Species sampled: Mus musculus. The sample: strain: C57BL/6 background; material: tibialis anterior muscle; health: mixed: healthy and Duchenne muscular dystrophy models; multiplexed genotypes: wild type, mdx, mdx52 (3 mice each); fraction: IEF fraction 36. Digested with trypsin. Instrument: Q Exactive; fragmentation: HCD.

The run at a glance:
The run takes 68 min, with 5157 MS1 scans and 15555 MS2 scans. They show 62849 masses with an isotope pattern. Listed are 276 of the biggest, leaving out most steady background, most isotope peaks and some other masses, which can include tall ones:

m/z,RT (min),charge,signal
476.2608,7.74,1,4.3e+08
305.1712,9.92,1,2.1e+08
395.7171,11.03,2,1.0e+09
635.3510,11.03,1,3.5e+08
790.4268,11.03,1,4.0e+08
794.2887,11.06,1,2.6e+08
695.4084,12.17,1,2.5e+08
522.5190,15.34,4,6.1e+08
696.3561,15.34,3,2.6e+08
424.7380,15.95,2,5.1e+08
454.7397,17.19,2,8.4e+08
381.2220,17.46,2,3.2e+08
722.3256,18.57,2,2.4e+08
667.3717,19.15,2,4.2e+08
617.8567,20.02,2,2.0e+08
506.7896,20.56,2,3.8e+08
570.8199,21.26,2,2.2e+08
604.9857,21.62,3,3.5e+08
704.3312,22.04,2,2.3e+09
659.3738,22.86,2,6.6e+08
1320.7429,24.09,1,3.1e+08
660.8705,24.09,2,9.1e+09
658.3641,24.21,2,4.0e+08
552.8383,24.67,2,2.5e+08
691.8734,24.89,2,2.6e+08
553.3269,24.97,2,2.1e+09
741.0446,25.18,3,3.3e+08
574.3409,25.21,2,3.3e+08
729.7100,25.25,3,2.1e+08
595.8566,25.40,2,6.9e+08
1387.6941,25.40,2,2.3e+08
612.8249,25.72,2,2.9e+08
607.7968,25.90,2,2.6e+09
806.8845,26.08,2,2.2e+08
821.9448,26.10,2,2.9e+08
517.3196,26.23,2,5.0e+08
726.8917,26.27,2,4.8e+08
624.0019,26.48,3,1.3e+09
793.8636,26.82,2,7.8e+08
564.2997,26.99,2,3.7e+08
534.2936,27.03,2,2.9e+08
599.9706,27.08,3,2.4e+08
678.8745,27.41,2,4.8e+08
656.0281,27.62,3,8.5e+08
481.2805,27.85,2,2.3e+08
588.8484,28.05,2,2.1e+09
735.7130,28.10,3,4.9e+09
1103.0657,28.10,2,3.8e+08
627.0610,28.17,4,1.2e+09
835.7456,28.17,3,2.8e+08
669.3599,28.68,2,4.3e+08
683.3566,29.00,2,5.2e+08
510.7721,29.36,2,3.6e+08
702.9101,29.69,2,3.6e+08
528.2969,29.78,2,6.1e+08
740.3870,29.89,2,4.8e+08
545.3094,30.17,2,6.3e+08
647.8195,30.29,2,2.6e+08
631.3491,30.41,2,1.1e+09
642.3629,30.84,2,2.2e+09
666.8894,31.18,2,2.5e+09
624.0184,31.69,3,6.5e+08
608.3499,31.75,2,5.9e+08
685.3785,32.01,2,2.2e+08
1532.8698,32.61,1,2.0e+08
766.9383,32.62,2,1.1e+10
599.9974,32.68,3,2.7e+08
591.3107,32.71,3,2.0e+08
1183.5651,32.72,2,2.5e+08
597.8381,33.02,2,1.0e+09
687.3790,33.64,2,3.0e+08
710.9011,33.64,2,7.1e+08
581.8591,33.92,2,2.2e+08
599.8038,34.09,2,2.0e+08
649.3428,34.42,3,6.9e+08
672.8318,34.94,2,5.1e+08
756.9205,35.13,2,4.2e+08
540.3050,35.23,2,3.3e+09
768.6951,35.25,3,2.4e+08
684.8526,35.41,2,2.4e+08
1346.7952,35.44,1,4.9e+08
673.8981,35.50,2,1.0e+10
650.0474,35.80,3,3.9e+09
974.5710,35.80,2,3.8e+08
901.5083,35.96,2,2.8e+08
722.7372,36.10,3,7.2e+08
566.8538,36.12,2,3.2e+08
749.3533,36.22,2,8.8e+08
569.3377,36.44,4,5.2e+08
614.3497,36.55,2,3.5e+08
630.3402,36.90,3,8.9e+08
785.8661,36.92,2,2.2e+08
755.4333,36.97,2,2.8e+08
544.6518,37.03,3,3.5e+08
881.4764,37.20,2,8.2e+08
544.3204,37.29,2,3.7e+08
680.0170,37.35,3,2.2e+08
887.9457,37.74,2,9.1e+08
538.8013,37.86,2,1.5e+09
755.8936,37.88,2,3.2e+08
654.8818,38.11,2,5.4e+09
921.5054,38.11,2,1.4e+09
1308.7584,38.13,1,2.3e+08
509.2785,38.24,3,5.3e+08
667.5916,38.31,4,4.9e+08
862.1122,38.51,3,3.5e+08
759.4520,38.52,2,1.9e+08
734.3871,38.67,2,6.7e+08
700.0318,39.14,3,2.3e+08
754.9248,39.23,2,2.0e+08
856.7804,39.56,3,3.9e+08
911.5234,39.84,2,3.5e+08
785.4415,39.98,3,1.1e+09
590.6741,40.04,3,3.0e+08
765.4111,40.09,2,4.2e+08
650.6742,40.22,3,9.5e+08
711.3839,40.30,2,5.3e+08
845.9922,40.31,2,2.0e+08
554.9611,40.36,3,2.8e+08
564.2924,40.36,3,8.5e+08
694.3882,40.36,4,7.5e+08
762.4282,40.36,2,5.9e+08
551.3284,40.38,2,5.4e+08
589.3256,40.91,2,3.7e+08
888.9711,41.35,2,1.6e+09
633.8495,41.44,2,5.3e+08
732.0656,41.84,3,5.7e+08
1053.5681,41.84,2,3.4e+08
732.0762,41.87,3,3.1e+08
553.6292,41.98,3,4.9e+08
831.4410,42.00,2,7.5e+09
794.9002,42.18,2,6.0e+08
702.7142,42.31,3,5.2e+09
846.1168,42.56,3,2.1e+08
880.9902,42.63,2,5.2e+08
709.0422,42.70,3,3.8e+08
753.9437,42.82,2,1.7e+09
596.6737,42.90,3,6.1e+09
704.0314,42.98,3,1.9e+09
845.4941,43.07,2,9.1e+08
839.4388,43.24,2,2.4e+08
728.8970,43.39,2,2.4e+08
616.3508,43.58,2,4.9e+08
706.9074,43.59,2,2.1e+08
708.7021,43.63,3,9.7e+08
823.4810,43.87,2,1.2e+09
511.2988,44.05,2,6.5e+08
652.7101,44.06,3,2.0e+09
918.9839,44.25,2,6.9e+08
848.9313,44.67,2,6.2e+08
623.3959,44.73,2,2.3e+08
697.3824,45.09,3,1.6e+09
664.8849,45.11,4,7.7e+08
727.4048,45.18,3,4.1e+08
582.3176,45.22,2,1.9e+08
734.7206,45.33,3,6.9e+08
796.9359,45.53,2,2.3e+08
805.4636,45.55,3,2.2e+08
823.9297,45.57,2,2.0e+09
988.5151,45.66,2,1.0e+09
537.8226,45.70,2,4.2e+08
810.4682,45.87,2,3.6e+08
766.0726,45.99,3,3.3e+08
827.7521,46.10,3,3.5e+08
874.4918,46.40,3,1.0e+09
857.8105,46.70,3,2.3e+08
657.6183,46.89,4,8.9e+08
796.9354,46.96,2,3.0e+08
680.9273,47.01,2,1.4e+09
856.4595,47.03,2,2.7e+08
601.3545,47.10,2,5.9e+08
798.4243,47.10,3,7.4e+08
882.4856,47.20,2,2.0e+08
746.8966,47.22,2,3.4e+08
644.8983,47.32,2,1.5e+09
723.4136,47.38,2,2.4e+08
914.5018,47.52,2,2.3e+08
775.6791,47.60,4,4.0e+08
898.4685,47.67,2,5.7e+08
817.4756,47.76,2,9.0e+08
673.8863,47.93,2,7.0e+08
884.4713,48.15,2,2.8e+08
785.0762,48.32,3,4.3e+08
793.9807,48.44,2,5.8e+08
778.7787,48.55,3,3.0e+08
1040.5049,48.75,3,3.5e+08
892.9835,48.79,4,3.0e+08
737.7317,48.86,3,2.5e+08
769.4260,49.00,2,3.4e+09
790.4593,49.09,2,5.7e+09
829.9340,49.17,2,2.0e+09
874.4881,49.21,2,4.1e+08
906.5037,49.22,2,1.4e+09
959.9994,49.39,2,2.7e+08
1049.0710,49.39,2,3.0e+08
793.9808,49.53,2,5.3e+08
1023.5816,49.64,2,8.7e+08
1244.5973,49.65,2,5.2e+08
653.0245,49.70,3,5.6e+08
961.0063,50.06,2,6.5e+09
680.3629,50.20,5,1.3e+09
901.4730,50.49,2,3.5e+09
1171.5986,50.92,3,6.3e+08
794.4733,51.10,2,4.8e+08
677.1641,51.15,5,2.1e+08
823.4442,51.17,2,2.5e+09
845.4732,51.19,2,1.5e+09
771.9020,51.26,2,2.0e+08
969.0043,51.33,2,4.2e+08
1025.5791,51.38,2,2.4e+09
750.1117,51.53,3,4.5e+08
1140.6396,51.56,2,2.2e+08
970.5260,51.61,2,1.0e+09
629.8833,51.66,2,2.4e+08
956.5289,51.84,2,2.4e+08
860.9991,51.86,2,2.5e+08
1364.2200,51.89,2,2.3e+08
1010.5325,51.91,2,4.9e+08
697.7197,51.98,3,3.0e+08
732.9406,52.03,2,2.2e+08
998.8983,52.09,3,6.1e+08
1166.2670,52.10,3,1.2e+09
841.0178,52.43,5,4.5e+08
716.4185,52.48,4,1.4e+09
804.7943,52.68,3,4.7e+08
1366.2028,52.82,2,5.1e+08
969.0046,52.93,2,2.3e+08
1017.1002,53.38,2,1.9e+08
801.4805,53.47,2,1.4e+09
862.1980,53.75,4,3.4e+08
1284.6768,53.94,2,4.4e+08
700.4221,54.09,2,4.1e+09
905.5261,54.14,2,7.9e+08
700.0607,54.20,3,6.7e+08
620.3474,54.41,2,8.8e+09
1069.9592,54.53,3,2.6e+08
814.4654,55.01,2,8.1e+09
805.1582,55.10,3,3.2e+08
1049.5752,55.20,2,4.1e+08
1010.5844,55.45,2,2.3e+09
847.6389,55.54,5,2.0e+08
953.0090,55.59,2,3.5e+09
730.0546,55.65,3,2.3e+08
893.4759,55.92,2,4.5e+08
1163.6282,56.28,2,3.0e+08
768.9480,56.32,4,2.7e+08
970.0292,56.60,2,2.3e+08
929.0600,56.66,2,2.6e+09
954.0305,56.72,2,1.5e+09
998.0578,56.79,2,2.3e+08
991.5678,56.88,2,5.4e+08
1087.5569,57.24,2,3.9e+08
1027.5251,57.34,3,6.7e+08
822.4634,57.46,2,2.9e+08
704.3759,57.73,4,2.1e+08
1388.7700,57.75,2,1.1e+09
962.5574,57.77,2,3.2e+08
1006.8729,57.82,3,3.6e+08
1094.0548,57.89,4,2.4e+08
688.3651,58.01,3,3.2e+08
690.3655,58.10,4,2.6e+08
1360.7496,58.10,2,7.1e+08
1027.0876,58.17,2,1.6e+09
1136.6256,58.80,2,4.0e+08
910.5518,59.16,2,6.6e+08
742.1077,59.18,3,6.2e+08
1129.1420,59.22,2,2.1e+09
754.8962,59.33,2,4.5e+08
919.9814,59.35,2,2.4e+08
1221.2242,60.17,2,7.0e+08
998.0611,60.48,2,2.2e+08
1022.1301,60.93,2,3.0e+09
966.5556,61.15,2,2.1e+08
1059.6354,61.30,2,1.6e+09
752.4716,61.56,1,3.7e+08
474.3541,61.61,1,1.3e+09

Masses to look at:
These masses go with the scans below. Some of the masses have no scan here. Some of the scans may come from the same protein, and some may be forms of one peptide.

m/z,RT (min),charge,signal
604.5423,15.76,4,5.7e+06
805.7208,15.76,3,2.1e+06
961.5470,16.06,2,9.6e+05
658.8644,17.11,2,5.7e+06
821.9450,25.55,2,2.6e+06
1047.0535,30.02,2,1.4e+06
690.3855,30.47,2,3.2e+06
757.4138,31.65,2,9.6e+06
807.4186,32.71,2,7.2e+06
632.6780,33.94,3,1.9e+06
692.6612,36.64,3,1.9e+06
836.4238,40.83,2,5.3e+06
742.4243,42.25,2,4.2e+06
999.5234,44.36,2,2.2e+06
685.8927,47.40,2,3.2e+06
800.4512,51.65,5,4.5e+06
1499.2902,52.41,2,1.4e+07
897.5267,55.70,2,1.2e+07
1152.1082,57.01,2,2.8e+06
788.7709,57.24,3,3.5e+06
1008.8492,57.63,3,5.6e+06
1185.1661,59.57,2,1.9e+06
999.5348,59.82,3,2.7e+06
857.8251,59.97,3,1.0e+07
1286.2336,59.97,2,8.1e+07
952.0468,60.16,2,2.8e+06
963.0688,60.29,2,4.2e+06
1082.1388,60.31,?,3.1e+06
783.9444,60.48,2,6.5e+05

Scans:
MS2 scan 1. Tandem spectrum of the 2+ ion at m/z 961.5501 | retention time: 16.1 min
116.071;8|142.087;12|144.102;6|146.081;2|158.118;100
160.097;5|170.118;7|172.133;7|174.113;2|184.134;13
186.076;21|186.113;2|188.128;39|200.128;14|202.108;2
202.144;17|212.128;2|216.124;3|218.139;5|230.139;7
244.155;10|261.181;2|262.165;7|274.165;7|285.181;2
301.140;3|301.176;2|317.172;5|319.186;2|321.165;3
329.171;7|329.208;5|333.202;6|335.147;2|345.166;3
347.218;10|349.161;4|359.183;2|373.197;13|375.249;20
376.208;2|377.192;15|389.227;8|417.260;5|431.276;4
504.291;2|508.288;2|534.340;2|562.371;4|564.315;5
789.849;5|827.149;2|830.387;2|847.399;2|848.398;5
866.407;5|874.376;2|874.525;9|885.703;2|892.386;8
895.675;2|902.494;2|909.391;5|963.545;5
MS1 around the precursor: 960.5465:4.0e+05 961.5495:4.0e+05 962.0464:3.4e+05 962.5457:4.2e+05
Putative IDs: unassigned

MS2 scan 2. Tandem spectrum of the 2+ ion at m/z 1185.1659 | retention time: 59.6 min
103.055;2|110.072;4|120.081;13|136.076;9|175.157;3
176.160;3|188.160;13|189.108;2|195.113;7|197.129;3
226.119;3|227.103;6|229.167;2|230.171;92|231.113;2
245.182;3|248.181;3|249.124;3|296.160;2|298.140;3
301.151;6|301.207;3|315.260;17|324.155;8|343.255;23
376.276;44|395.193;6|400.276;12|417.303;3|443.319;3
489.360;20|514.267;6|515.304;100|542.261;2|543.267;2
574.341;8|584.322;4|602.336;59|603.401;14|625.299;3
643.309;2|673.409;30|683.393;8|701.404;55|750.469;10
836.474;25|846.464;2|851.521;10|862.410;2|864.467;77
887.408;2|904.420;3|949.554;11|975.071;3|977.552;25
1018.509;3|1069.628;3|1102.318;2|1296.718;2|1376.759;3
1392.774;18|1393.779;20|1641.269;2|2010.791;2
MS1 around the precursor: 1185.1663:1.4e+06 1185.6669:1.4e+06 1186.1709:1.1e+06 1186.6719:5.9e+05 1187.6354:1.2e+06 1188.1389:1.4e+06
Putative IDs:
  (tmt)-LGDSVYLPPEAFTFNIK(tmt) (prob. 0.99)
From: DNA (cytosine-5)-methyltransferase 1 (Dnmt1, P13864)
Ions assigned:
mz,ion
120.081,Imm-F
136.076,Imm-Y
195.113,internal PP
227.103,internal PE
230.171,cleaved tag
231.113,internal FT-H2O
249.124,internal FT
298.140,internal PEA
315.260,a(1)
324.155,internal PPE
343.255,b(1)
376.276,y(1)
395.193,internal PPEA
400.276,b(2)
489.360,y(2)
515.304,b(3)
542.261,internal PPEAF
574.341,a(4)
584.322,b(4)-H2O
602.336,b(4)
603.401,y(3)
643.309,internal PPEAFT
673.409,a(5)
683.393,b(5)-H2O
701.404,b(5)
750.469,y(4)
836.474,a(6)
846.464,b(6)-H2O
851.521,y(5)
864.467,b(6)
949.554,a(7)
977.552,b(7)
1069.628,y(7)
1392.774,y(10)
1393.779,y(10) iso1

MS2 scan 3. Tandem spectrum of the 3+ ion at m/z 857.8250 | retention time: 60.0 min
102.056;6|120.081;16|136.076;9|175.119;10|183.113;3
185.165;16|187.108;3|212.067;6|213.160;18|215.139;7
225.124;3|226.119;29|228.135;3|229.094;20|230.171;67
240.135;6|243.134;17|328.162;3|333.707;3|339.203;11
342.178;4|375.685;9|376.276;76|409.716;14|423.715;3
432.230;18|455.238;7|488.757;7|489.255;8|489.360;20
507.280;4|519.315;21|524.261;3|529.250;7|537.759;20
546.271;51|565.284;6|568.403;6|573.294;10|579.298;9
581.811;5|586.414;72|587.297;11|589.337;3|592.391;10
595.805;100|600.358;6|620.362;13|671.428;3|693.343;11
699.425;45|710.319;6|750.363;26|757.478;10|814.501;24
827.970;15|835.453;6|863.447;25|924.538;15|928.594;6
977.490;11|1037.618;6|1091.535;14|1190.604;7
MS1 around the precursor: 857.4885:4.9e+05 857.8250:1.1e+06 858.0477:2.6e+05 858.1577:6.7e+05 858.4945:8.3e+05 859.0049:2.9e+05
Putative IDs:
  (tmt)-SDFNGLNNVLVIELGGNPLK(tmt) (prob. 0.99)
From: Decorin (Dcn, P28654)
Ions assigned:
mz,ion
102.056,Imm-E
120.081,Imm-F
228.135,internal LGG
229.094,internal GGN
230.171,cleaved tag
328.162,internal NNV
342.178,internal LNN
376.276,y(1)
432.230,b(2)
489.360,y(2)
568.403,y(3)-H2O
579.298,b(3)
586.414,y(3)
693.343,b(4)
750.363,b(5)
757.478,y(5)
814.501,y(6)
835.453,a(6)
863.447,b(6)
977.490,b(7)
1091.535,b(8)
1190.604,b(9)

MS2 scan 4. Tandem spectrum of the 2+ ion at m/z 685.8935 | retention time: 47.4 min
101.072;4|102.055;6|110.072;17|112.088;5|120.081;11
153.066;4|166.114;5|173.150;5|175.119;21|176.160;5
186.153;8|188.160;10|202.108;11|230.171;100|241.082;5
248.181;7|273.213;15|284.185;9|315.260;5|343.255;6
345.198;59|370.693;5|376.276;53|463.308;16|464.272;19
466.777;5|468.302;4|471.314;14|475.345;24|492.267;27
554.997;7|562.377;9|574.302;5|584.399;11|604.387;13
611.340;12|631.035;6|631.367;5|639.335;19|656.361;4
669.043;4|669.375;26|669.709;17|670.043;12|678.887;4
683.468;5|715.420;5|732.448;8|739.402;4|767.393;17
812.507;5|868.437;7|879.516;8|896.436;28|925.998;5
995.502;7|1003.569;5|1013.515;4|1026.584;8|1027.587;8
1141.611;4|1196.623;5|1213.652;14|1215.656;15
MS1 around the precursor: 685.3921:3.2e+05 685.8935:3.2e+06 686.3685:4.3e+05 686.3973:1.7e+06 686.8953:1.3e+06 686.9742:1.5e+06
Putative IDs:
  (tmt)-DFFQEVK(tmt) (prob. 0.99)
From: Thioredoxin domain-containing protein 9 (Txndc9, Q9CQ79)
Ions assigned:
mz,ion
101.072,Imm-Q
102.055,Imm-E
120.081,Imm-F
230.171,cleaved tag
345.198,b(1)
376.276,y(1)
464.272,a(2)
475.345,y(2)
492.267,b(2)
604.387,y(3)
611.340,a(3)
639.335,b(3)
715.420,y(4)-NH3
732.448,y(4)
739.402,a(4)
767.393,b(4)
868.437,a(5)
879.516,y(5)
896.436,b(5)
995.502,b(6)
1026.584,y(6)
1027.587,y(6) iso1

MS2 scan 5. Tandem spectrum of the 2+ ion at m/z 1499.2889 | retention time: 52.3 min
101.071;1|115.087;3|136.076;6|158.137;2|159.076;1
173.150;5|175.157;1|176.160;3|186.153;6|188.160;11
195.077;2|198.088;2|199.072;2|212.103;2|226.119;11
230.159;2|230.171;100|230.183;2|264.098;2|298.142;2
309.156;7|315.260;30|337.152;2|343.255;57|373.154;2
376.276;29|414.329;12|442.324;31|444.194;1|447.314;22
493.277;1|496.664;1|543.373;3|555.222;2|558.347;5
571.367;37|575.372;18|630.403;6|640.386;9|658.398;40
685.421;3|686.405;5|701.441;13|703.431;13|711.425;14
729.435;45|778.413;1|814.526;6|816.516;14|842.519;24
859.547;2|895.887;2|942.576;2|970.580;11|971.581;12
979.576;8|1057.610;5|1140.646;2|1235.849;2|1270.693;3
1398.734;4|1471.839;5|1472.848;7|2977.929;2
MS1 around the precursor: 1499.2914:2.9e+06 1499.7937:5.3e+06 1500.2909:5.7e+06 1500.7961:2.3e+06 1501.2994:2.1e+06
Putative IDs:
  (tmt)-LVESAIQSM(ox)EEPQM(ox)ALYLQQAK(tmt) (prob. 0.99)
From: Tripartite motif-containing protein 54 (Trim54, Q9ERP3)
Ions assigned:
mz,ion
101.071,Imm-Q
136.076,Imm-Y
159.076,internal SA
226.119,internal PQ
230.171,cleaved tag
315.260,a(1)
343.255,b(1)
373.154,internal PQM(ox)
376.276,y(1)
414.329,a(2)
442.324,b(2)
444.194,internal PQM(ox)A
447.314,y(2)
543.373,a(3)
558.347,y(3)-NH3
571.367,b(3)
575.372,y(3)
630.403,a(4)
640.386,b(4)-H2O
658.398,b(4)
685.421,y(4)-H2O
686.405,y(4)-NH3
701.441,a(5)
703.431,y(4)
711.425,b(5)-H2O
729.435,b(5)
814.526,a(6)
816.516,y(5)
842.519,b(6)
970.580,b(7)
971.581,b(7) iso1
979.576,y(6)
1057.610,b(8)
1140.646,b(9)-CH4SO
1398.734,b(11)-CH4SO

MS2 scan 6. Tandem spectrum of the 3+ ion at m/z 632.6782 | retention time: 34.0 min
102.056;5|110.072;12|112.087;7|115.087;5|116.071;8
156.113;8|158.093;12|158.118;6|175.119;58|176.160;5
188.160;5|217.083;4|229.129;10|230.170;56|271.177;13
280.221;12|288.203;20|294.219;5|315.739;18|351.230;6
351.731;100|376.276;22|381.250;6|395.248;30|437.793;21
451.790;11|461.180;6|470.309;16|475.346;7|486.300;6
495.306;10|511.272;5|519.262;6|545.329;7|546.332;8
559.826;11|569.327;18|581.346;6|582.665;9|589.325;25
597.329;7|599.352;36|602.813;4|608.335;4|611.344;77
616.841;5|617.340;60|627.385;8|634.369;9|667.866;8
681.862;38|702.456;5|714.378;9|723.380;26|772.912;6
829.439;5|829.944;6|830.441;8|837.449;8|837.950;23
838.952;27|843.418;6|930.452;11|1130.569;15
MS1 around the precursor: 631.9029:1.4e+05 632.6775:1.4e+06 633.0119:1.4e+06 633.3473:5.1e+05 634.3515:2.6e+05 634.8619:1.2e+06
Putative IDs:
  (tmt)-K(tmt)DSISEDEM(ox)VLR (prob. 0.99)
From: WD and tetratricopeptide repeats protein 1 (Wdtc1, Q80ZK9)
Ions assigned:
mz,ion
102.056,Imm-E
112.087,Imm-R-NH3
158.093,y(1)-NH3
175.119,y(1)
230.170,cleaved tag
271.177,y(2)-NH3
288.203,y(2)
294.219,b(1)^2
351.731,b(2)^2
395.248,b(3)^2
451.790,b(4)^2
470.309,y(4)-CH4SO
486.300,b(5)-H2O^2
495.306,b(5)^2
559.826,b(6)^2
599.352,y(5)-CH4SO
608.335,b(7)-H2O^2
611.344,precursor-CH4SO^3
617.340,b(7)^2
681.862,b(8)^2
702.456,b(2)
714.378,y(6)-CH4SO
843.418,y(7)-CH4SO
930.452,y(8)-CH4SO
1130.569,y(10)-CH4SO

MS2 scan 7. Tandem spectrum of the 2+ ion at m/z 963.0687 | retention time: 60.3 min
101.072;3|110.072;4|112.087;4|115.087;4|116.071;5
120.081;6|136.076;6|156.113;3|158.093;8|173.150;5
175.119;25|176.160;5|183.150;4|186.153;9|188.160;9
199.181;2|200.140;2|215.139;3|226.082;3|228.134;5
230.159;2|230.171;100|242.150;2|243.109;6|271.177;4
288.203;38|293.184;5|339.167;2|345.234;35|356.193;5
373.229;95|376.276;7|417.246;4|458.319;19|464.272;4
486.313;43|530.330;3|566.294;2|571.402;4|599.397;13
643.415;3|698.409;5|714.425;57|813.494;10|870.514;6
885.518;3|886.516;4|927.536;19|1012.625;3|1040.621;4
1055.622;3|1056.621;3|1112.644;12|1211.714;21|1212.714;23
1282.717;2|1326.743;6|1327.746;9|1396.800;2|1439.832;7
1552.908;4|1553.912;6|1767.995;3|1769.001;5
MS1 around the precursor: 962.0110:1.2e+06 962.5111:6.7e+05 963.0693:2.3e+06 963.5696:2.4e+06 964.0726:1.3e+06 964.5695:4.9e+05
Putative IDs:
  (tmt)-E(me)IIDVGGIQNLIELR (prob. 0.90)
From: Ankyrin repeat domain-containing protein 2 (Ankrd2, Q9WV06)
Ions assigned:
mz,ion
101.072,Imm-Q
112.087,Imm-R-NH3
158.093,y(1)-NH3
175.119,y(1)
200.140,internal NL-CO
228.134,internal NL
230.171,cleaved tag
242.150,internal IQ
243.109,internal QN
271.177,y(2)-NH3
288.203,y(2)
345.234,a(1)
356.193,internal IQN
373.229,b(1)
417.246,y(3)
458.319,a(2)
486.313,b(2)
530.330,y(4)
571.402,a(3)
599.397,b(3)
643.415,y(5)
714.425,b(4)
813.494,b(5)
870.514,b(6)
885.518,y(7)
927.536,b(7)
1012.625,a(8)
1040.621,b(8)
1055.622,y(9)
1056.621,y(9) iso1
1112.644,y(10)
1211.714,y(11)
1212.714,y(11) iso1
1282.717,b(10)
1326.743,y(12)
1327.746,y(12) iso1
1439.832,y(13)
1552.908,y(14)
1553.912,y(14) iso1

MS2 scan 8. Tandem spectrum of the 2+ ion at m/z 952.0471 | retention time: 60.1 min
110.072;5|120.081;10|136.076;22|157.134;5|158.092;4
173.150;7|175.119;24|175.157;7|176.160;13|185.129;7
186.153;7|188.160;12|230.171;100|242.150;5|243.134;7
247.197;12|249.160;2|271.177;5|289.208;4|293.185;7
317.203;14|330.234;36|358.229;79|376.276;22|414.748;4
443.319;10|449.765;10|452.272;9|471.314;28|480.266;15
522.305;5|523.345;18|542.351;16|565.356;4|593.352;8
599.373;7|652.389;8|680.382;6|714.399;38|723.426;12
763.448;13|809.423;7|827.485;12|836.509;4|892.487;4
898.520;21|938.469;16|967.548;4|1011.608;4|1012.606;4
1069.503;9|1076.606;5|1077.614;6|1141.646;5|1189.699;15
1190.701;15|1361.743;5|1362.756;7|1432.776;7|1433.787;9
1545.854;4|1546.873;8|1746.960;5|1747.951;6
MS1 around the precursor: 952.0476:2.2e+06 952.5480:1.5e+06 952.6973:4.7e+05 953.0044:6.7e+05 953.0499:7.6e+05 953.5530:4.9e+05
Putative IDs:
  (tmt)-QLAGDIALELQAYLR (prob. 0.99)
From: Mitochondrial dynamics protein MID49 (Mief2, Q5NCS9)
Ions assigned:
mz,ion
136.076,Imm-Y
157.134,internal LA-CO
158.092,y(1)-NH3
175.119,y(1)
185.129,internal LA
230.171,cleaved tag
242.150,internal LQ
243.134,internal LE
271.177,y(2)-NH3
330.234,a(1)
358.229,b(1)
443.319,a(2)
471.314,b(2)
522.305,y(4)
542.351,b(3)
599.373,b(4)
714.399,b(5)
763.448,y(6)
827.485,b(6)
892.487,y(7)
898.520,b(7)
1011.608,b(8)
1012.606,b(8) iso1
1076.606,y(9)
1077.614,y(9) iso1
1189.699,y(10)
1190.701,y(10) iso1
1361.743,y(12)
1362.756,y(12) iso1
1432.776,y(13)
1433.787,y(13) iso1
1545.854,y(14)

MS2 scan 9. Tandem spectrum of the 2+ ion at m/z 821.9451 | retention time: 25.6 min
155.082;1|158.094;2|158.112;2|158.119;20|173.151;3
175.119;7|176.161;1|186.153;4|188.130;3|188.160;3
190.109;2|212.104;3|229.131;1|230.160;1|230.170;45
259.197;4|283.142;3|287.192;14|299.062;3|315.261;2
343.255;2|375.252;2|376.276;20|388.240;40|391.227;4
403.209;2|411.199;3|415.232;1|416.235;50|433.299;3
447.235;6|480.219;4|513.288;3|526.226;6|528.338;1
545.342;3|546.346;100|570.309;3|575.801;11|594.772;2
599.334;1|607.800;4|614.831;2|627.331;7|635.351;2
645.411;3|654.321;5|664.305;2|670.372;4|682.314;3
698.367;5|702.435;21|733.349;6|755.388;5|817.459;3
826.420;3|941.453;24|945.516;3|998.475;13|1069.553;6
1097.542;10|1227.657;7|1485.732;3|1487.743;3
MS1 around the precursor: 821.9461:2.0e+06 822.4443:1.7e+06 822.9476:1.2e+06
Putative IDs:
  (tmt)-GEPGGAGADGVP(ox)GK(tmt) (prob. 0.90)
From: Collagen alpha-1(III) chain (Col3a1, P08121)
Ions assigned:
mz,ion
155.082,internal PG
212.104,internal PGG
230.170,cleaved tag
259.197,a(1)
283.142,internal PGGA
287.192,b(1)
376.276,y(1)
388.240,a(2)
411.199,internal PGGAGA
416.235,b(2)
433.299,y(2)
513.288,b(3)
528.338,y(3)-H2O
546.346,y(3)
570.309,b(4)
599.334,a(5)
627.331,b(5)
645.411,y(4)
670.372,a(6)
698.367,b(6)
702.435,y(5)
755.388,b(7)
817.459,y(6)
826.420,b(8)
941.453,b(9)
945.516,y(8)
998.475,b(10)
1069.553,a(11)
1097.542,b(11)
1227.657,y(12)

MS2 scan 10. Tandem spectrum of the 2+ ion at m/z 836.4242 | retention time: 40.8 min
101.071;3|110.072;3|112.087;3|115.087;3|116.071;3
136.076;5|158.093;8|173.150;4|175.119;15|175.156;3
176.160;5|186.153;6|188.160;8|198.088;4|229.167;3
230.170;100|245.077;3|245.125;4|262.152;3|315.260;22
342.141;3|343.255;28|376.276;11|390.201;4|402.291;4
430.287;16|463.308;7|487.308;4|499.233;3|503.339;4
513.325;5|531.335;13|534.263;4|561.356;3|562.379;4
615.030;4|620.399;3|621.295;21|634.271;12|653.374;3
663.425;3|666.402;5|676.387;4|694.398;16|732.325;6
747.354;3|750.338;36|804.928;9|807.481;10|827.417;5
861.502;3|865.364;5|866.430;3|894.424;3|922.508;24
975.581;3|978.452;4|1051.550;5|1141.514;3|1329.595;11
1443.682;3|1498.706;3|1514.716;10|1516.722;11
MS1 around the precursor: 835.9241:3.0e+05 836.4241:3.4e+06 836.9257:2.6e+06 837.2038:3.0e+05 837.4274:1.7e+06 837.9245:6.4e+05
Putative IDs:
  (tmt)-LSTYLDESGSQSR (prob. 0.99)
From: Focadhesin (Focad, A2AKG8)
Ions assigned:
mz,ion
101.071,Imm-Q
112.087,Imm-R-NH3
136.076,Imm-Y
158.093,y(1)-NH3
175.119,y(1)
230.170,cleaved tag
245.077,internal DE
245.125,y(2)-NH3
262.152,y(2)
315.260,a(1)
343.255,b(1)
402.291,a(2)
430.287,b(2)
503.339,a(3)
513.325,b(3)-H2O
531.335,b(3)
534.263,y(5)
621.295,y(6)
666.402,a(4)
676.387,b(4)-H2O
694.398,b(4)
732.325,y(7)-H2O
750.338,y(7)
807.481,b(5)
827.417,precursor-H2O^2
865.364,y(8)
922.508,b(6)
978.452,y(9)
1051.550,b(7)
1141.514,y(10)
1329.595,y(12)

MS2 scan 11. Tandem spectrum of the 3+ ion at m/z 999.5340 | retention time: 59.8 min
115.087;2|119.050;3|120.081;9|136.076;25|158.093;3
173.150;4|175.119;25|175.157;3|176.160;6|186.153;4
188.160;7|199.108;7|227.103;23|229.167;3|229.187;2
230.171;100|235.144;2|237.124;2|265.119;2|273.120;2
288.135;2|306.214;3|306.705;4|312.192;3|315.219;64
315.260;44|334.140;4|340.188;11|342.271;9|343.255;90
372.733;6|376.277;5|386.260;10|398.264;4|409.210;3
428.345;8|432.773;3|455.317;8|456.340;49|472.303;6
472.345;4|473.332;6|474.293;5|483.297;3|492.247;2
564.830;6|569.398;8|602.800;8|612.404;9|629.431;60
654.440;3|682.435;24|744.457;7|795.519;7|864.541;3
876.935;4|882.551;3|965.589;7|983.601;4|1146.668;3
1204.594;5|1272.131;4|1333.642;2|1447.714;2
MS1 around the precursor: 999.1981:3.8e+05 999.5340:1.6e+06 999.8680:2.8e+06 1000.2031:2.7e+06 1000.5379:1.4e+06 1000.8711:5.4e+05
Putative IDs:
  (tmt)-IIPEISTYVGTFLEGC(cam)QDDPK(tmt)R (prob. 0.99)
From: Myb-binding protein 1A (Mybbp1a, Q7TPV4)
Ions assigned:
mz,ion
120.081,Imm-F
136.076,Imm-Y
158.093,y(1)-NH3
175.119,y(1)
199.108,internal PE-CO
227.103,internal PE
230.171,cleaved tag
237.124,internal TY-CO
265.119,internal TY
306.705,y(3)-NH3^2
315.219,y(3)^2
315.260,a(1)
340.188,internal IPE
343.255,b(1)
372.733,y(4)^2
428.345,a(2)
455.317,internal PK(tmt)
456.340,b(2)
602.800,y(8)^2
612.404,y(3)-NH3
629.431,y(3)
654.440,a(4)
682.435,b(4)
744.457,y(4)
795.519,b(5)
864.541,b(6)-H2O
882.551,b(6)
965.589,b(7)-H2O
983.601,b(7)
1146.668,b(8)
1204.594,y(8)
1333.642,y(9)

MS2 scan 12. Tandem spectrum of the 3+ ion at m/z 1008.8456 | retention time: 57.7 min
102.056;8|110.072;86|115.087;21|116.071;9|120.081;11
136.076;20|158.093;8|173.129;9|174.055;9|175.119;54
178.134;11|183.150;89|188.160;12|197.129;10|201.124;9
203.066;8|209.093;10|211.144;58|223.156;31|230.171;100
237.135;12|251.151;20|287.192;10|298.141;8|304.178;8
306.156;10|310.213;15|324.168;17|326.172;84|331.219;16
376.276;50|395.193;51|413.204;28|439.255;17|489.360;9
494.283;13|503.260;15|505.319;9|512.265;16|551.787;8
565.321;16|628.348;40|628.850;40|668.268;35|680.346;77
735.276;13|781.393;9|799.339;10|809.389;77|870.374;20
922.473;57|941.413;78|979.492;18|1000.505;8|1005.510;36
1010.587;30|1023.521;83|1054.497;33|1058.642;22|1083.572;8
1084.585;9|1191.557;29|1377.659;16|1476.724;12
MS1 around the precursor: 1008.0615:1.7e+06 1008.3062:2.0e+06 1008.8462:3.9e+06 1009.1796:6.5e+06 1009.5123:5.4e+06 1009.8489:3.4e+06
Putative IDs:
  (tmt)-TYADELTPIDSIVSVHIAANW(diox)YER (prob. 0.85)
  anything else (prob. 0.15)
From: NADH dehydrogenase [ubiquinone] iron-sulfur protein 3, mitochondrial (Ndufs3, Q9DCT2)
Ions assigned:
mz,ion
102.056,Imm-E
110.072,Imm-H
136.076,Imm-Y
158.093,y(1)-NH3
173.129,internal SI-CO
175.119,y(1)
183.150,internal PI-CO
201.124,internal SI
203.066,internal DS
211.144,internal PI
223.156,internal HI-CO
230.171,cleaved tag
237.135,internal VH
251.151,internal HI
306.156,internal SVH-H2O
324.168,internal SVH
326.172,internal PID
331.219,b(1)
413.204,internal PIDS
494.283,b(2)
565.321,b(3)
668.268,y(4)-NH3
680.346,b(4)
781.393,a(5)
799.339,y(5)
809.389,b(5)
870.374,y(6)
922.473,b(6)
941.413,y(7)
1005.510,b(7)-H2O
1023.521,b(7)
1054.497,y(8)
1191.557,y(9)
1377.659,y(11)
1476.724,y(12)

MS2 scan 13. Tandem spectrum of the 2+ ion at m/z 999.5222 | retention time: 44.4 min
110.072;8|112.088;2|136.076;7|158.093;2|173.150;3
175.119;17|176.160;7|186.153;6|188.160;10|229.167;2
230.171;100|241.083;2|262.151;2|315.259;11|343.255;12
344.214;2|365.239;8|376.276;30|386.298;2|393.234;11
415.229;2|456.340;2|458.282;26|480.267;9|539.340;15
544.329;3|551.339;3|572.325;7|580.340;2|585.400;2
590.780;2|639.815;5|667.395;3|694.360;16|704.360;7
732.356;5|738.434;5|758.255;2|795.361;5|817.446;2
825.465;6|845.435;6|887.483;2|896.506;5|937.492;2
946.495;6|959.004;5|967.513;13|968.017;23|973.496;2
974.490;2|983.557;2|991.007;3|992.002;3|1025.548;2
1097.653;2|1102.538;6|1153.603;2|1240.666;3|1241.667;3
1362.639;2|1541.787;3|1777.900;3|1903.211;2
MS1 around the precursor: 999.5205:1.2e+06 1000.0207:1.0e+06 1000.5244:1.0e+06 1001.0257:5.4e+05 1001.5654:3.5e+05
Putative IDs:
  (tmt)-LDNC(cam)LQEASAQYK(tmt) (prob. 0.99)
From: GH3 domain-containing protein (Ghdc, Q99J23)
Ions assigned:
mz,ion
136.076,Imm-Y
230.171,cleaved tag
315.259,a(1)
343.255,b(1)
376.276,y(1)
458.282,b(2)
539.340,y(2)
544.329,a(3)
572.325,b(3)
667.395,y(3)
704.360,a(4)
732.356,b(4)
738.434,y(4)
817.446,a(5)
825.465,y(5)
845.435,b(5)
896.506,y(6)
973.496,b(6)
991.007,precursor-NH3^2
1025.548,y(7)
1102.538,b(7)
1153.603,y(8)

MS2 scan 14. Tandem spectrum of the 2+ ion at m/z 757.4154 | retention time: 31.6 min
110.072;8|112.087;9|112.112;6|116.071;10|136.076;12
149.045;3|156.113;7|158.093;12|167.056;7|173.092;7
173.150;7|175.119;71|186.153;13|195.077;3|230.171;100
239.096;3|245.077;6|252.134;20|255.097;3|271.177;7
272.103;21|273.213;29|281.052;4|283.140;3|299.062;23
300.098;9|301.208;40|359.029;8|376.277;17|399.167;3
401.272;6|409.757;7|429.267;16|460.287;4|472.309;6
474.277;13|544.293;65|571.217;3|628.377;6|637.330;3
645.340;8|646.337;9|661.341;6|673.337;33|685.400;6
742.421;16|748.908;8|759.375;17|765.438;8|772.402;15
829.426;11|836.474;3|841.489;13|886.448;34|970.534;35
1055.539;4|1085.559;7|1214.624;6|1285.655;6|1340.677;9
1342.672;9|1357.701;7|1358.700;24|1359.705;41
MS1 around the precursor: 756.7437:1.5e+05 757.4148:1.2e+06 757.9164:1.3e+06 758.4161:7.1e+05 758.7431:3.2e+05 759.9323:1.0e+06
Putative IDs:
  (tmt)-AQDEVGGPATALR (prob. 0.99)
From: Collagen alpha-5(VI) chain (Col6a5, A6H584)
Ions assigned:
mz,ion
112.087,Imm-R-NH3
158.093,y(1)-NH3
173.092,internal AT
175.119,y(1)
230.171,cleaved tag
245.077,internal DE
271.177,y(2)-NH3
273.213,a(1)
283.140,internal GGPA
301.208,b(1)
401.272,a(2)
429.267,b(2)
460.287,y(4)
544.293,b(3)
628.377,y(6)
645.340,a(4)
673.337,b(4)
685.400,y(7)
742.421,y(8)
772.402,b(5)
829.426,b(6)
841.489,y(9)
886.448,b(7)
970.534,y(10)
1085.559,y(11)

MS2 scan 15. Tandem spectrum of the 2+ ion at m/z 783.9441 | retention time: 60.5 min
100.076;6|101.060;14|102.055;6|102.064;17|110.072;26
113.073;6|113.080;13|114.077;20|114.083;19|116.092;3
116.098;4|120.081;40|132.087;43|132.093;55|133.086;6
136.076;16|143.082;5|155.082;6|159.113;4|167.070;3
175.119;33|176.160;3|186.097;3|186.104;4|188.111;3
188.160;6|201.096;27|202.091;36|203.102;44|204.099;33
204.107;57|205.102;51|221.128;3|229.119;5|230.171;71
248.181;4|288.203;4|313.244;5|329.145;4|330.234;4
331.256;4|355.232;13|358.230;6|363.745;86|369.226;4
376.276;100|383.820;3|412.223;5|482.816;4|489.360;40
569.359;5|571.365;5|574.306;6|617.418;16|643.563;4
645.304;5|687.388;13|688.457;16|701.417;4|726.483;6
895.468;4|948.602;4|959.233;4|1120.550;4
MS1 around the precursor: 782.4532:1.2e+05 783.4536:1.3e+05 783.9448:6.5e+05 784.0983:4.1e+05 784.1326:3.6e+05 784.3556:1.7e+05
Putative IDs: no peptide assigned

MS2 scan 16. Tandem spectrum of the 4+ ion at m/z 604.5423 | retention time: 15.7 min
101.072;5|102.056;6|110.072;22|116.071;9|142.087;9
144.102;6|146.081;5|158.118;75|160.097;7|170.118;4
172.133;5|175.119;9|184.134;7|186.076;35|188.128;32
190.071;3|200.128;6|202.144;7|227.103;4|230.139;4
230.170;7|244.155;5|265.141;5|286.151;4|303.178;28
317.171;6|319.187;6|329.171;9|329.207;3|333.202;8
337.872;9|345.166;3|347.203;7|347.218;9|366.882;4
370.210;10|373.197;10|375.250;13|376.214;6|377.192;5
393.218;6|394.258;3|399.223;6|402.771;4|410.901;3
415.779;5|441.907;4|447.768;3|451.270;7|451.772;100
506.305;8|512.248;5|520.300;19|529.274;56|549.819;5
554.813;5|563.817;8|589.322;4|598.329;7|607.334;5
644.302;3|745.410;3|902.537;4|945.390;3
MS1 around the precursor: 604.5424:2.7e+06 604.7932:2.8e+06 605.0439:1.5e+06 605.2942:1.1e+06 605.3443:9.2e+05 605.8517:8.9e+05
Putative IDs:
  (tmt)-K(tmt)E(me)GDHSSQEGDEDPEQR (prob. 0.85)
  (tmt)-K(tmt)EGD(me)HSSQEGDEDPEQR (prob. 0.05)
Positional isomers that this scan does not fully resolve.
From: Histidine-rich calcium-binding protein (Hrc, Q9WVE4)
Ions assigned for the leading candidate:
mz,ion
101.072,Imm-Q
102.056,Imm-E
110.072,Imm-H
175.119,y(1)
227.103,internal PE
230.170,cleaved tag
265.141,y(4)^2
286.151,y(2)-NH3
303.178,y(2)
347.203,b(5)^3
376.214,b(6)^3
394.258,b(3)^2
451.772,b(4)^2
512.248,y(4)-NH3
520.300,b(5)^2
529.274,y(4)
554.813,b(6)-H2O^2
563.817,b(6)^2
598.329,b(7)-H2O^2
607.334,b(7)^2
644.302,y(5)
902.537,b(4)
945.390,y(8)

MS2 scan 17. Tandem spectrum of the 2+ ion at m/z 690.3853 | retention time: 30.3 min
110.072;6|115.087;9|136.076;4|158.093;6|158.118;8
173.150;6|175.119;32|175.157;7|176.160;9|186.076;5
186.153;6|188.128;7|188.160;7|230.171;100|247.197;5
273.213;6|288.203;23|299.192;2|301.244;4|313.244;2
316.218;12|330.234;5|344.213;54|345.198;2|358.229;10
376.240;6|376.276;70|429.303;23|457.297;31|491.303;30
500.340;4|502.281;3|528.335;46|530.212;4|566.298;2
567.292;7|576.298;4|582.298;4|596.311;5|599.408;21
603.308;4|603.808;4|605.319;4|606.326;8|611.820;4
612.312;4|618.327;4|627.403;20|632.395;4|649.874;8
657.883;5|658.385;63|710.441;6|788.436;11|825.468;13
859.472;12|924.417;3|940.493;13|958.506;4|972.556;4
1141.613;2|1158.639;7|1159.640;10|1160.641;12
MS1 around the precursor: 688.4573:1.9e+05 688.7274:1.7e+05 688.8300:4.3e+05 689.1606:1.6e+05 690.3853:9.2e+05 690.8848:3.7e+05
Putative IDs:
  (tmt)-NLAVM(ox)DDK(tmt) (prob. 0.99)
From: Spectrin alpha chain, erythrocytic 1 (Spta1, P08032)
Ions assigned:
mz,ion
230.171,cleaved tag
316.218,a(1)
344.213,b(1)
376.276,y(1)
429.303,a(2)
457.297,b(2)
491.303,y(2)
500.340,a(3)
528.335,b(3)
599.408,a(4)
606.326,y(3)
627.403,b(4)
658.385,precursor-CH4SO^2
710.441,b(5)-CH4SO
788.436,y(5)-CH4SO
825.468,b(6)-CH4SO
859.472,y(6)-CH4SO
940.493,b(7)-CH4SO
972.556,y(7)-CH4SO

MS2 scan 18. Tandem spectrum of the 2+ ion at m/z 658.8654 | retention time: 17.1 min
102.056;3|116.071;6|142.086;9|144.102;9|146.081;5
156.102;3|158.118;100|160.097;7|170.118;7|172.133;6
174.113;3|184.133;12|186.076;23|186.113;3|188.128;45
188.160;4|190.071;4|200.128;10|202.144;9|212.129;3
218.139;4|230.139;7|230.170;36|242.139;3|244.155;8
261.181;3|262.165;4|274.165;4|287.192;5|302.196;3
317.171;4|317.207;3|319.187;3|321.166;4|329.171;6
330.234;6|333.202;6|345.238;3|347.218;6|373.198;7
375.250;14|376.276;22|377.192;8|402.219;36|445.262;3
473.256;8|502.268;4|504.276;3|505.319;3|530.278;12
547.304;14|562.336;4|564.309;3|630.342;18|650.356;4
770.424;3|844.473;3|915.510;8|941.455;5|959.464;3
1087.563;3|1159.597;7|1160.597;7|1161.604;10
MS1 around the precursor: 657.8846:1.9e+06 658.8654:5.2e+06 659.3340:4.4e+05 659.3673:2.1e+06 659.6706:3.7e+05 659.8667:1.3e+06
Putative IDs:
  (tmt)-GDAGQPGEK(tmt) (prob. 0.99)
From: Collagen alpha-1(III) chain (Col3a1, P08121)
Ions assigned:
mz,ion
102.056,Imm-E
230.170,cleaved tag
287.192,b(1)
376.276,y(1)
402.219,b(2)
445.262,a(3)
473.256,b(3)
505.319,y(2)
530.278,b(4)
562.336,y(3)
650.356,precursor-NH3^2
770.424,y(5)-NH3
844.473,y(6)
915.510,y(7)
941.455,b(8)

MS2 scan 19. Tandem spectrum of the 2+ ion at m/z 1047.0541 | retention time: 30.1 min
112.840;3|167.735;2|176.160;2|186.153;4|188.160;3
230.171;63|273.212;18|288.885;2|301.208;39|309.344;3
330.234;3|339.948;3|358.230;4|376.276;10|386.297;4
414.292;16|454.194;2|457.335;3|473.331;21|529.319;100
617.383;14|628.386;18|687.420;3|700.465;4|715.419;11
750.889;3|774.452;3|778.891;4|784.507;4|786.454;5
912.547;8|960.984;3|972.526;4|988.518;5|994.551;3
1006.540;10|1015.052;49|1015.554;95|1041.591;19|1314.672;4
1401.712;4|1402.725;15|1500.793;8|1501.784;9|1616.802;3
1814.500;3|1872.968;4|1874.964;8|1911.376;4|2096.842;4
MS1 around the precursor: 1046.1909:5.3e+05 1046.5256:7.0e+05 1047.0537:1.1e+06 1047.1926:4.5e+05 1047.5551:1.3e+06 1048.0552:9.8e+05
Putative IDs:
  (tmt)-ALDVSASDEEM(ox)ARPK(tmt) (prob. 0.99)
From: Acylamino-acid-releasing enzyme (Apeh, Q8R146)
Ions assigned:
mz,ion
230.171,cleaved tag
273.212,a(1)
301.208,b(1)
376.276,y(1)
386.297,a(2)
414.292,b(2)
473.331,y(2)
529.319,b(3)
628.386,b(4)
687.420,a(5)
700.465,y(4)
715.419,b(5)
786.454,b(6)
912.547,y(6)-CH4SO
988.518,b(8)
1015.052,precursor-CH4SO^2
1015.554,precursor-CH4SO^2 iso1
1041.591,y(7)-CH4SO
1401.712,y(11)-CH4SO
1500.793,y(12)-CH4SO
1501.784,y(12)-CH4SO iso1

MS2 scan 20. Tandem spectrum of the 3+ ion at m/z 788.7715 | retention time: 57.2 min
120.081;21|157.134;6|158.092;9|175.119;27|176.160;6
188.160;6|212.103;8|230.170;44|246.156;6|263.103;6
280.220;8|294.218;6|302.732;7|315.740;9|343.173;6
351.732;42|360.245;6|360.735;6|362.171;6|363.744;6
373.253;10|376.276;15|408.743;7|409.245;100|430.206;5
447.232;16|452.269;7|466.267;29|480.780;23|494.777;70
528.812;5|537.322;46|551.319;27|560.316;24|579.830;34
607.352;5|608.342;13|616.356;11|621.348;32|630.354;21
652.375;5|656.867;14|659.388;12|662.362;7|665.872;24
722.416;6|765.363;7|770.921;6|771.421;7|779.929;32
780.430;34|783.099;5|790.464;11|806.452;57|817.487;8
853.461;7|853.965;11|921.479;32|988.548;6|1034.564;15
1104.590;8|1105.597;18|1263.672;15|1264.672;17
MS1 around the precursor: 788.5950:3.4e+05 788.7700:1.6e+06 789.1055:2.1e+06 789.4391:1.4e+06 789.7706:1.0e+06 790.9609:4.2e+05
Putative IDs:
  (tmt)-K(tmt)DDNGIGTAIDFVLSNAR (prob. 0.99)
From: Mitochondrial dynamics protein MID51 (Mief1, Q8BGV8)
Ions assigned:
mz,ion
120.081,Imm-F
158.092,y(1)-NH3
175.119,y(1)
230.170,cleaved tag
246.156,y(2)
263.103,internal DF
294.218,b(1)^2
343.173,y(3)-NH3
351.732,b(2)^2
362.171,internal DFV
409.245,b(3)^2
430.206,y(4)-NH3
447.232,y(4)
466.267,b(4)^2
494.777,b(5)^2
551.319,b(6)^2
560.316,y(5)
579.830,b(7)^2
621.348,b(8)-H2O^2
630.354,b(8)^2
656.867,b(9)-H2O^2
659.388,y(6)
665.872,b(9)^2
722.416,b(10)^2
770.921,b(11)-H2O^2
771.421,b(11)-NH3^2
779.929,b(11)^2
780.430,b(11)^2 iso1
783.099,precursor-NH3^3
806.452,y(7)
817.487,b(3)
853.461,b(12)^2
853.965,b(12)^2 iso1
921.479,y(8)
988.548,b(5)
1034.564,y(9)
1105.597,y(10)
1263.672,y(12)
1264.672,y(12) iso1

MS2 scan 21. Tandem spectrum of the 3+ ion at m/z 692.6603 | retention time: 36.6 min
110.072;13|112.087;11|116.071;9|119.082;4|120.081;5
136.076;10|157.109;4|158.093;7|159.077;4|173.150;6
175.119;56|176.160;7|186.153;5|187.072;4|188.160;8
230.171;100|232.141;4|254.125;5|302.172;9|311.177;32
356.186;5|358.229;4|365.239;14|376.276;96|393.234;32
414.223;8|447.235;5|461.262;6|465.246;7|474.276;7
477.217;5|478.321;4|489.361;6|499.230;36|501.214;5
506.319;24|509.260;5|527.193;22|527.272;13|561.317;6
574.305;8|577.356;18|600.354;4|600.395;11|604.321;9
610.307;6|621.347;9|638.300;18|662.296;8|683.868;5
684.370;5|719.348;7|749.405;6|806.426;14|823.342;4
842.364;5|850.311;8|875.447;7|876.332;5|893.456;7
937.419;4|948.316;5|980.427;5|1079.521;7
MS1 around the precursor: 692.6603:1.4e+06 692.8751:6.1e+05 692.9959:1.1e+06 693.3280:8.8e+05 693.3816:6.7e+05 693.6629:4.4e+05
Putative IDs:
  (tmt)-YLADGGSADTC(cam)DE(me)FRR (prob. 0.90)
From: Ankyrin repeat domain-containing protein 2 (Ankrd2, Q9WV06)
Ions assigned:
mz,ion
112.087,Imm-R-NH3
120.081,Imm-F
136.076,Imm-Y
157.109,y(1)-H2O
158.093,y(1)-NH3
159.077,internal SA
175.119,y(1)
187.072,internal AD
230.171,cleaved tag
302.172,y(4)-H2O^2
311.177,y(4)^2
365.239,a(1)
393.234,b(1)
447.235,internal E(me)FR
461.262,y(3)-NH3
478.321,a(2)
499.230,y(7)^2
506.319,b(2)
577.356,b(3)
604.321,y(4)-NH3
621.347,y(4)
719.348,y(5)-NH3
749.405,b(5)
806.426,b(6)
875.447,b(7)-H2O
893.456,b(7)
980.427,y(7)-NH3
1079.521,b(9)

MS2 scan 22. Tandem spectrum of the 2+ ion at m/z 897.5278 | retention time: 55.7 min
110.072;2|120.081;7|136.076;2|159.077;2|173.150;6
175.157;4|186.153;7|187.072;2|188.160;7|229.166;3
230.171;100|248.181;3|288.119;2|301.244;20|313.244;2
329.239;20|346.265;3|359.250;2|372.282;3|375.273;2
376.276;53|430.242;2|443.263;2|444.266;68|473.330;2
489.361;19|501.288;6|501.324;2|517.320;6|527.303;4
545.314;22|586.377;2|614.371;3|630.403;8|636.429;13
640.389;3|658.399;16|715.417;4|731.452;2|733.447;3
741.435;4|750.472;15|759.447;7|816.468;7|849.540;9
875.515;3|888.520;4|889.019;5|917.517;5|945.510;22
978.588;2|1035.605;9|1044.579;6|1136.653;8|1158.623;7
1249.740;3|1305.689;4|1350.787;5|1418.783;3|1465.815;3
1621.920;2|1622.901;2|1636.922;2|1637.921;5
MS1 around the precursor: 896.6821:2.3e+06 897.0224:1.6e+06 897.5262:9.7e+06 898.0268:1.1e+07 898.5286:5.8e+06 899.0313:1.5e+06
Putative IDs:
  (tmt)-VDTLTGEVNFLK(tmt) (prob. 0.99)
Ions assigned:
mz,ion
120.081,Imm-F
159.077,internal TG
187.072,internal GE
230.171,cleaved tag
288.119,internal TGE
301.244,a(1)
329.239,b(1)
359.250,y(1)-NH3
376.276,y(1)
444.266,b(2)
489.361,y(2)
517.320,a(3)
527.303,b(3)-H2O
545.314,b(3)
630.403,a(4)
636.429,y(3)
640.389,b(4)-H2O
658.399,b(4)
731.452,a(5)
733.447,y(4)-NH3
741.435,b(5)-H2O
750.472,y(4)
759.447,b(5)
816.468,b(6)
849.540,y(5)
888.520,precursor-H2O^2
889.019,precursor-NH3^2
917.517,a(7)
945.510,b(7)
978.588,y(6)
1035.605,y(7)
1044.579,b(8)
1136.653,y(8)
1158.623,b(9)
1249.740,y(9)
1305.689,b(10)
1350.787,y(10)
1418.783,b(11)
1465.815,y(11)

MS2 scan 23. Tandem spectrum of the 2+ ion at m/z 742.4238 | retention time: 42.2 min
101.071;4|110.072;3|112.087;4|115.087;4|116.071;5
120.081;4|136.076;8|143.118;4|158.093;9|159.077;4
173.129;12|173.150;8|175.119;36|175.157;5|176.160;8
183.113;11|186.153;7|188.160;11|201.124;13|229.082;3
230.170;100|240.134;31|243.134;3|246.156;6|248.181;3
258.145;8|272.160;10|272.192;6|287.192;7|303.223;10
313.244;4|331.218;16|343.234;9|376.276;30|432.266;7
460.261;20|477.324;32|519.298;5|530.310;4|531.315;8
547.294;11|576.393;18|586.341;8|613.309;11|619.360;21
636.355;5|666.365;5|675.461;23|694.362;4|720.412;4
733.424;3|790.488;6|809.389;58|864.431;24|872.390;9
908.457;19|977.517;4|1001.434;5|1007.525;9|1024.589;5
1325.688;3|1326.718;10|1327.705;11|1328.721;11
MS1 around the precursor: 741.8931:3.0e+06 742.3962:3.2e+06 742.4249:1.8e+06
Putative IDs:
  (tmt)-TESFDVVTK(tmt) (prob. 0.99)
From: Claudin domain-containing protein 1 (Cldnd1, Q9CQX5)
Ions assigned:
mz,ion
120.081,Imm-F
230.170,cleaved tag
303.223,a(1)
331.218,b(1)
376.276,y(1)
432.266,a(2)
460.261,b(2)
477.324,y(2)
519.298,a(3)
547.294,b(3)
576.393,y(3)
666.365,a(4)
675.461,y(4)
694.362,b(4)
733.424,precursor-H2O^2
790.488,y(5)
809.389,b(5)
908.457,b(6)
1007.525,b(7)
1024.589,y(7)

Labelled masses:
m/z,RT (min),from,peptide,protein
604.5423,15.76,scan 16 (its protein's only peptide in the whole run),(tmt)-K(tmt)E(me)GDHSSQEGDEDPEQR (site uncertain),Hrc (rests on one peptide)
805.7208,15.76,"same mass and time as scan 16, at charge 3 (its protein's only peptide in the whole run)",(tmt)-K(tmt)E(me)GDHSSQEGDEDPEQR (site uncertain),Hrc (rests on one peptide)
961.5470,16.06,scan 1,not assigned,-
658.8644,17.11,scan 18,(tmt)-GDAGQPGEK(tmt),Col3a1
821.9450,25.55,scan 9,(tmt)-GEPGGAGADGVP(ox)GK(tmt),Col3a1
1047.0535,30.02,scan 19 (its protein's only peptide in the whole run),(tmt)-ALDVSASDEEM(ox)ARPK(tmt),Apeh (rests on one peptide)
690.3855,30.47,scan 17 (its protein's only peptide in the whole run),(tmt)-NLAVM(ox)DDK(tmt),Spta1 (rests on one peptide)
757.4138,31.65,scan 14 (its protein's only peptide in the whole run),(tmt)-AQDEVGGPATALR,Col6a5 (rests on one peptide)
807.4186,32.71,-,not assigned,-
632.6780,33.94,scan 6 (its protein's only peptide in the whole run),(tmt)-K(tmt)DSISEDEM(ox)VLR,Wdtc1 (rests on one peptide)
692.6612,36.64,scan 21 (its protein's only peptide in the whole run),(tmt)-YLADGGSADTC(cam)DE(me)FRR,Ankrd2 (rests on one peptide)
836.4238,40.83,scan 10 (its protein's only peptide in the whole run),(tmt)-LSTYLDESGSQSR,Focad (rests on one peptide)
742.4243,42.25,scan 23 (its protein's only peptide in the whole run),(tmt)-TESFDVVTK(tmt),Cldnd1 (rests on one peptide)
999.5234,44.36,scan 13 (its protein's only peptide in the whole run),(tmt)-LDNC(cam)LQEASAQYK(tmt),Ghdc (rests on one peptide)
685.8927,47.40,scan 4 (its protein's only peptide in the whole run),(tmt)-DFFQEVK(tmt),Txndc9 (rests on one peptide)
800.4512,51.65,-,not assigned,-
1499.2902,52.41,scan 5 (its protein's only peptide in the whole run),(tmt)-LVESAIQSM(ox)EEPQM(ox)ALYLQQAK(tmt),Trim54 (rests on one peptide)
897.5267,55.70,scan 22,(tmt)-VDTLTGEVNFLK(tmt),-
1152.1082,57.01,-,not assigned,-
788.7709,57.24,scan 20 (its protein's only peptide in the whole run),(tmt)-K(tmt)DDNGIGTAIDFVLSNAR,Mief1 (rests on one peptide)
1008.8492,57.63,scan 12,(tmt)-TYADELTPIDSIVSVHIAANW(diox)YER,Ndufs3
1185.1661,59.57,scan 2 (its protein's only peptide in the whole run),(tmt)-LGDSVYLPPEAFTFNIK(tmt),Dnmt1 (rests on one peptide)
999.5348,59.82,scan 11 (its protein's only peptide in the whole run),(tmt)-IIPEISTYVGTFLEGC(cam)QDDPK(tmt)R,Mybbp1a (rests on one peptide)
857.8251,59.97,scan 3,(tmt)-SDFNGLNNVLVIELGGNPLK(tmt),Dcn
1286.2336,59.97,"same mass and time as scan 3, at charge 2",(tmt)-SDFNGLNNVLVIELGGNPLK(tmt),Dcn
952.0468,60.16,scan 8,(tmt)-QLAGDIALELQAYLR,Mief2
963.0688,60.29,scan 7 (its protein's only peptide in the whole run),(tmt)-E(me)IIDVGGIQNLIELR,Ankrd2 (rests on one peptide)
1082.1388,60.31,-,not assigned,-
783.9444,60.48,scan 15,not assigned,-

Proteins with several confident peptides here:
- Scans 7 and 21: 2 peptides of Ankyrin repeat domain-containing protein 2 (Ankrd2, Q9WV06). These scans cover residues 74-88 and 136-151 of its 328 residues.
- Scans 9 and 18: 2 peptides of Collagen alpha-1(III) chain (Col3a1, P08121). These scans cover residues 743-756 and 923-931 of its 1464 residues.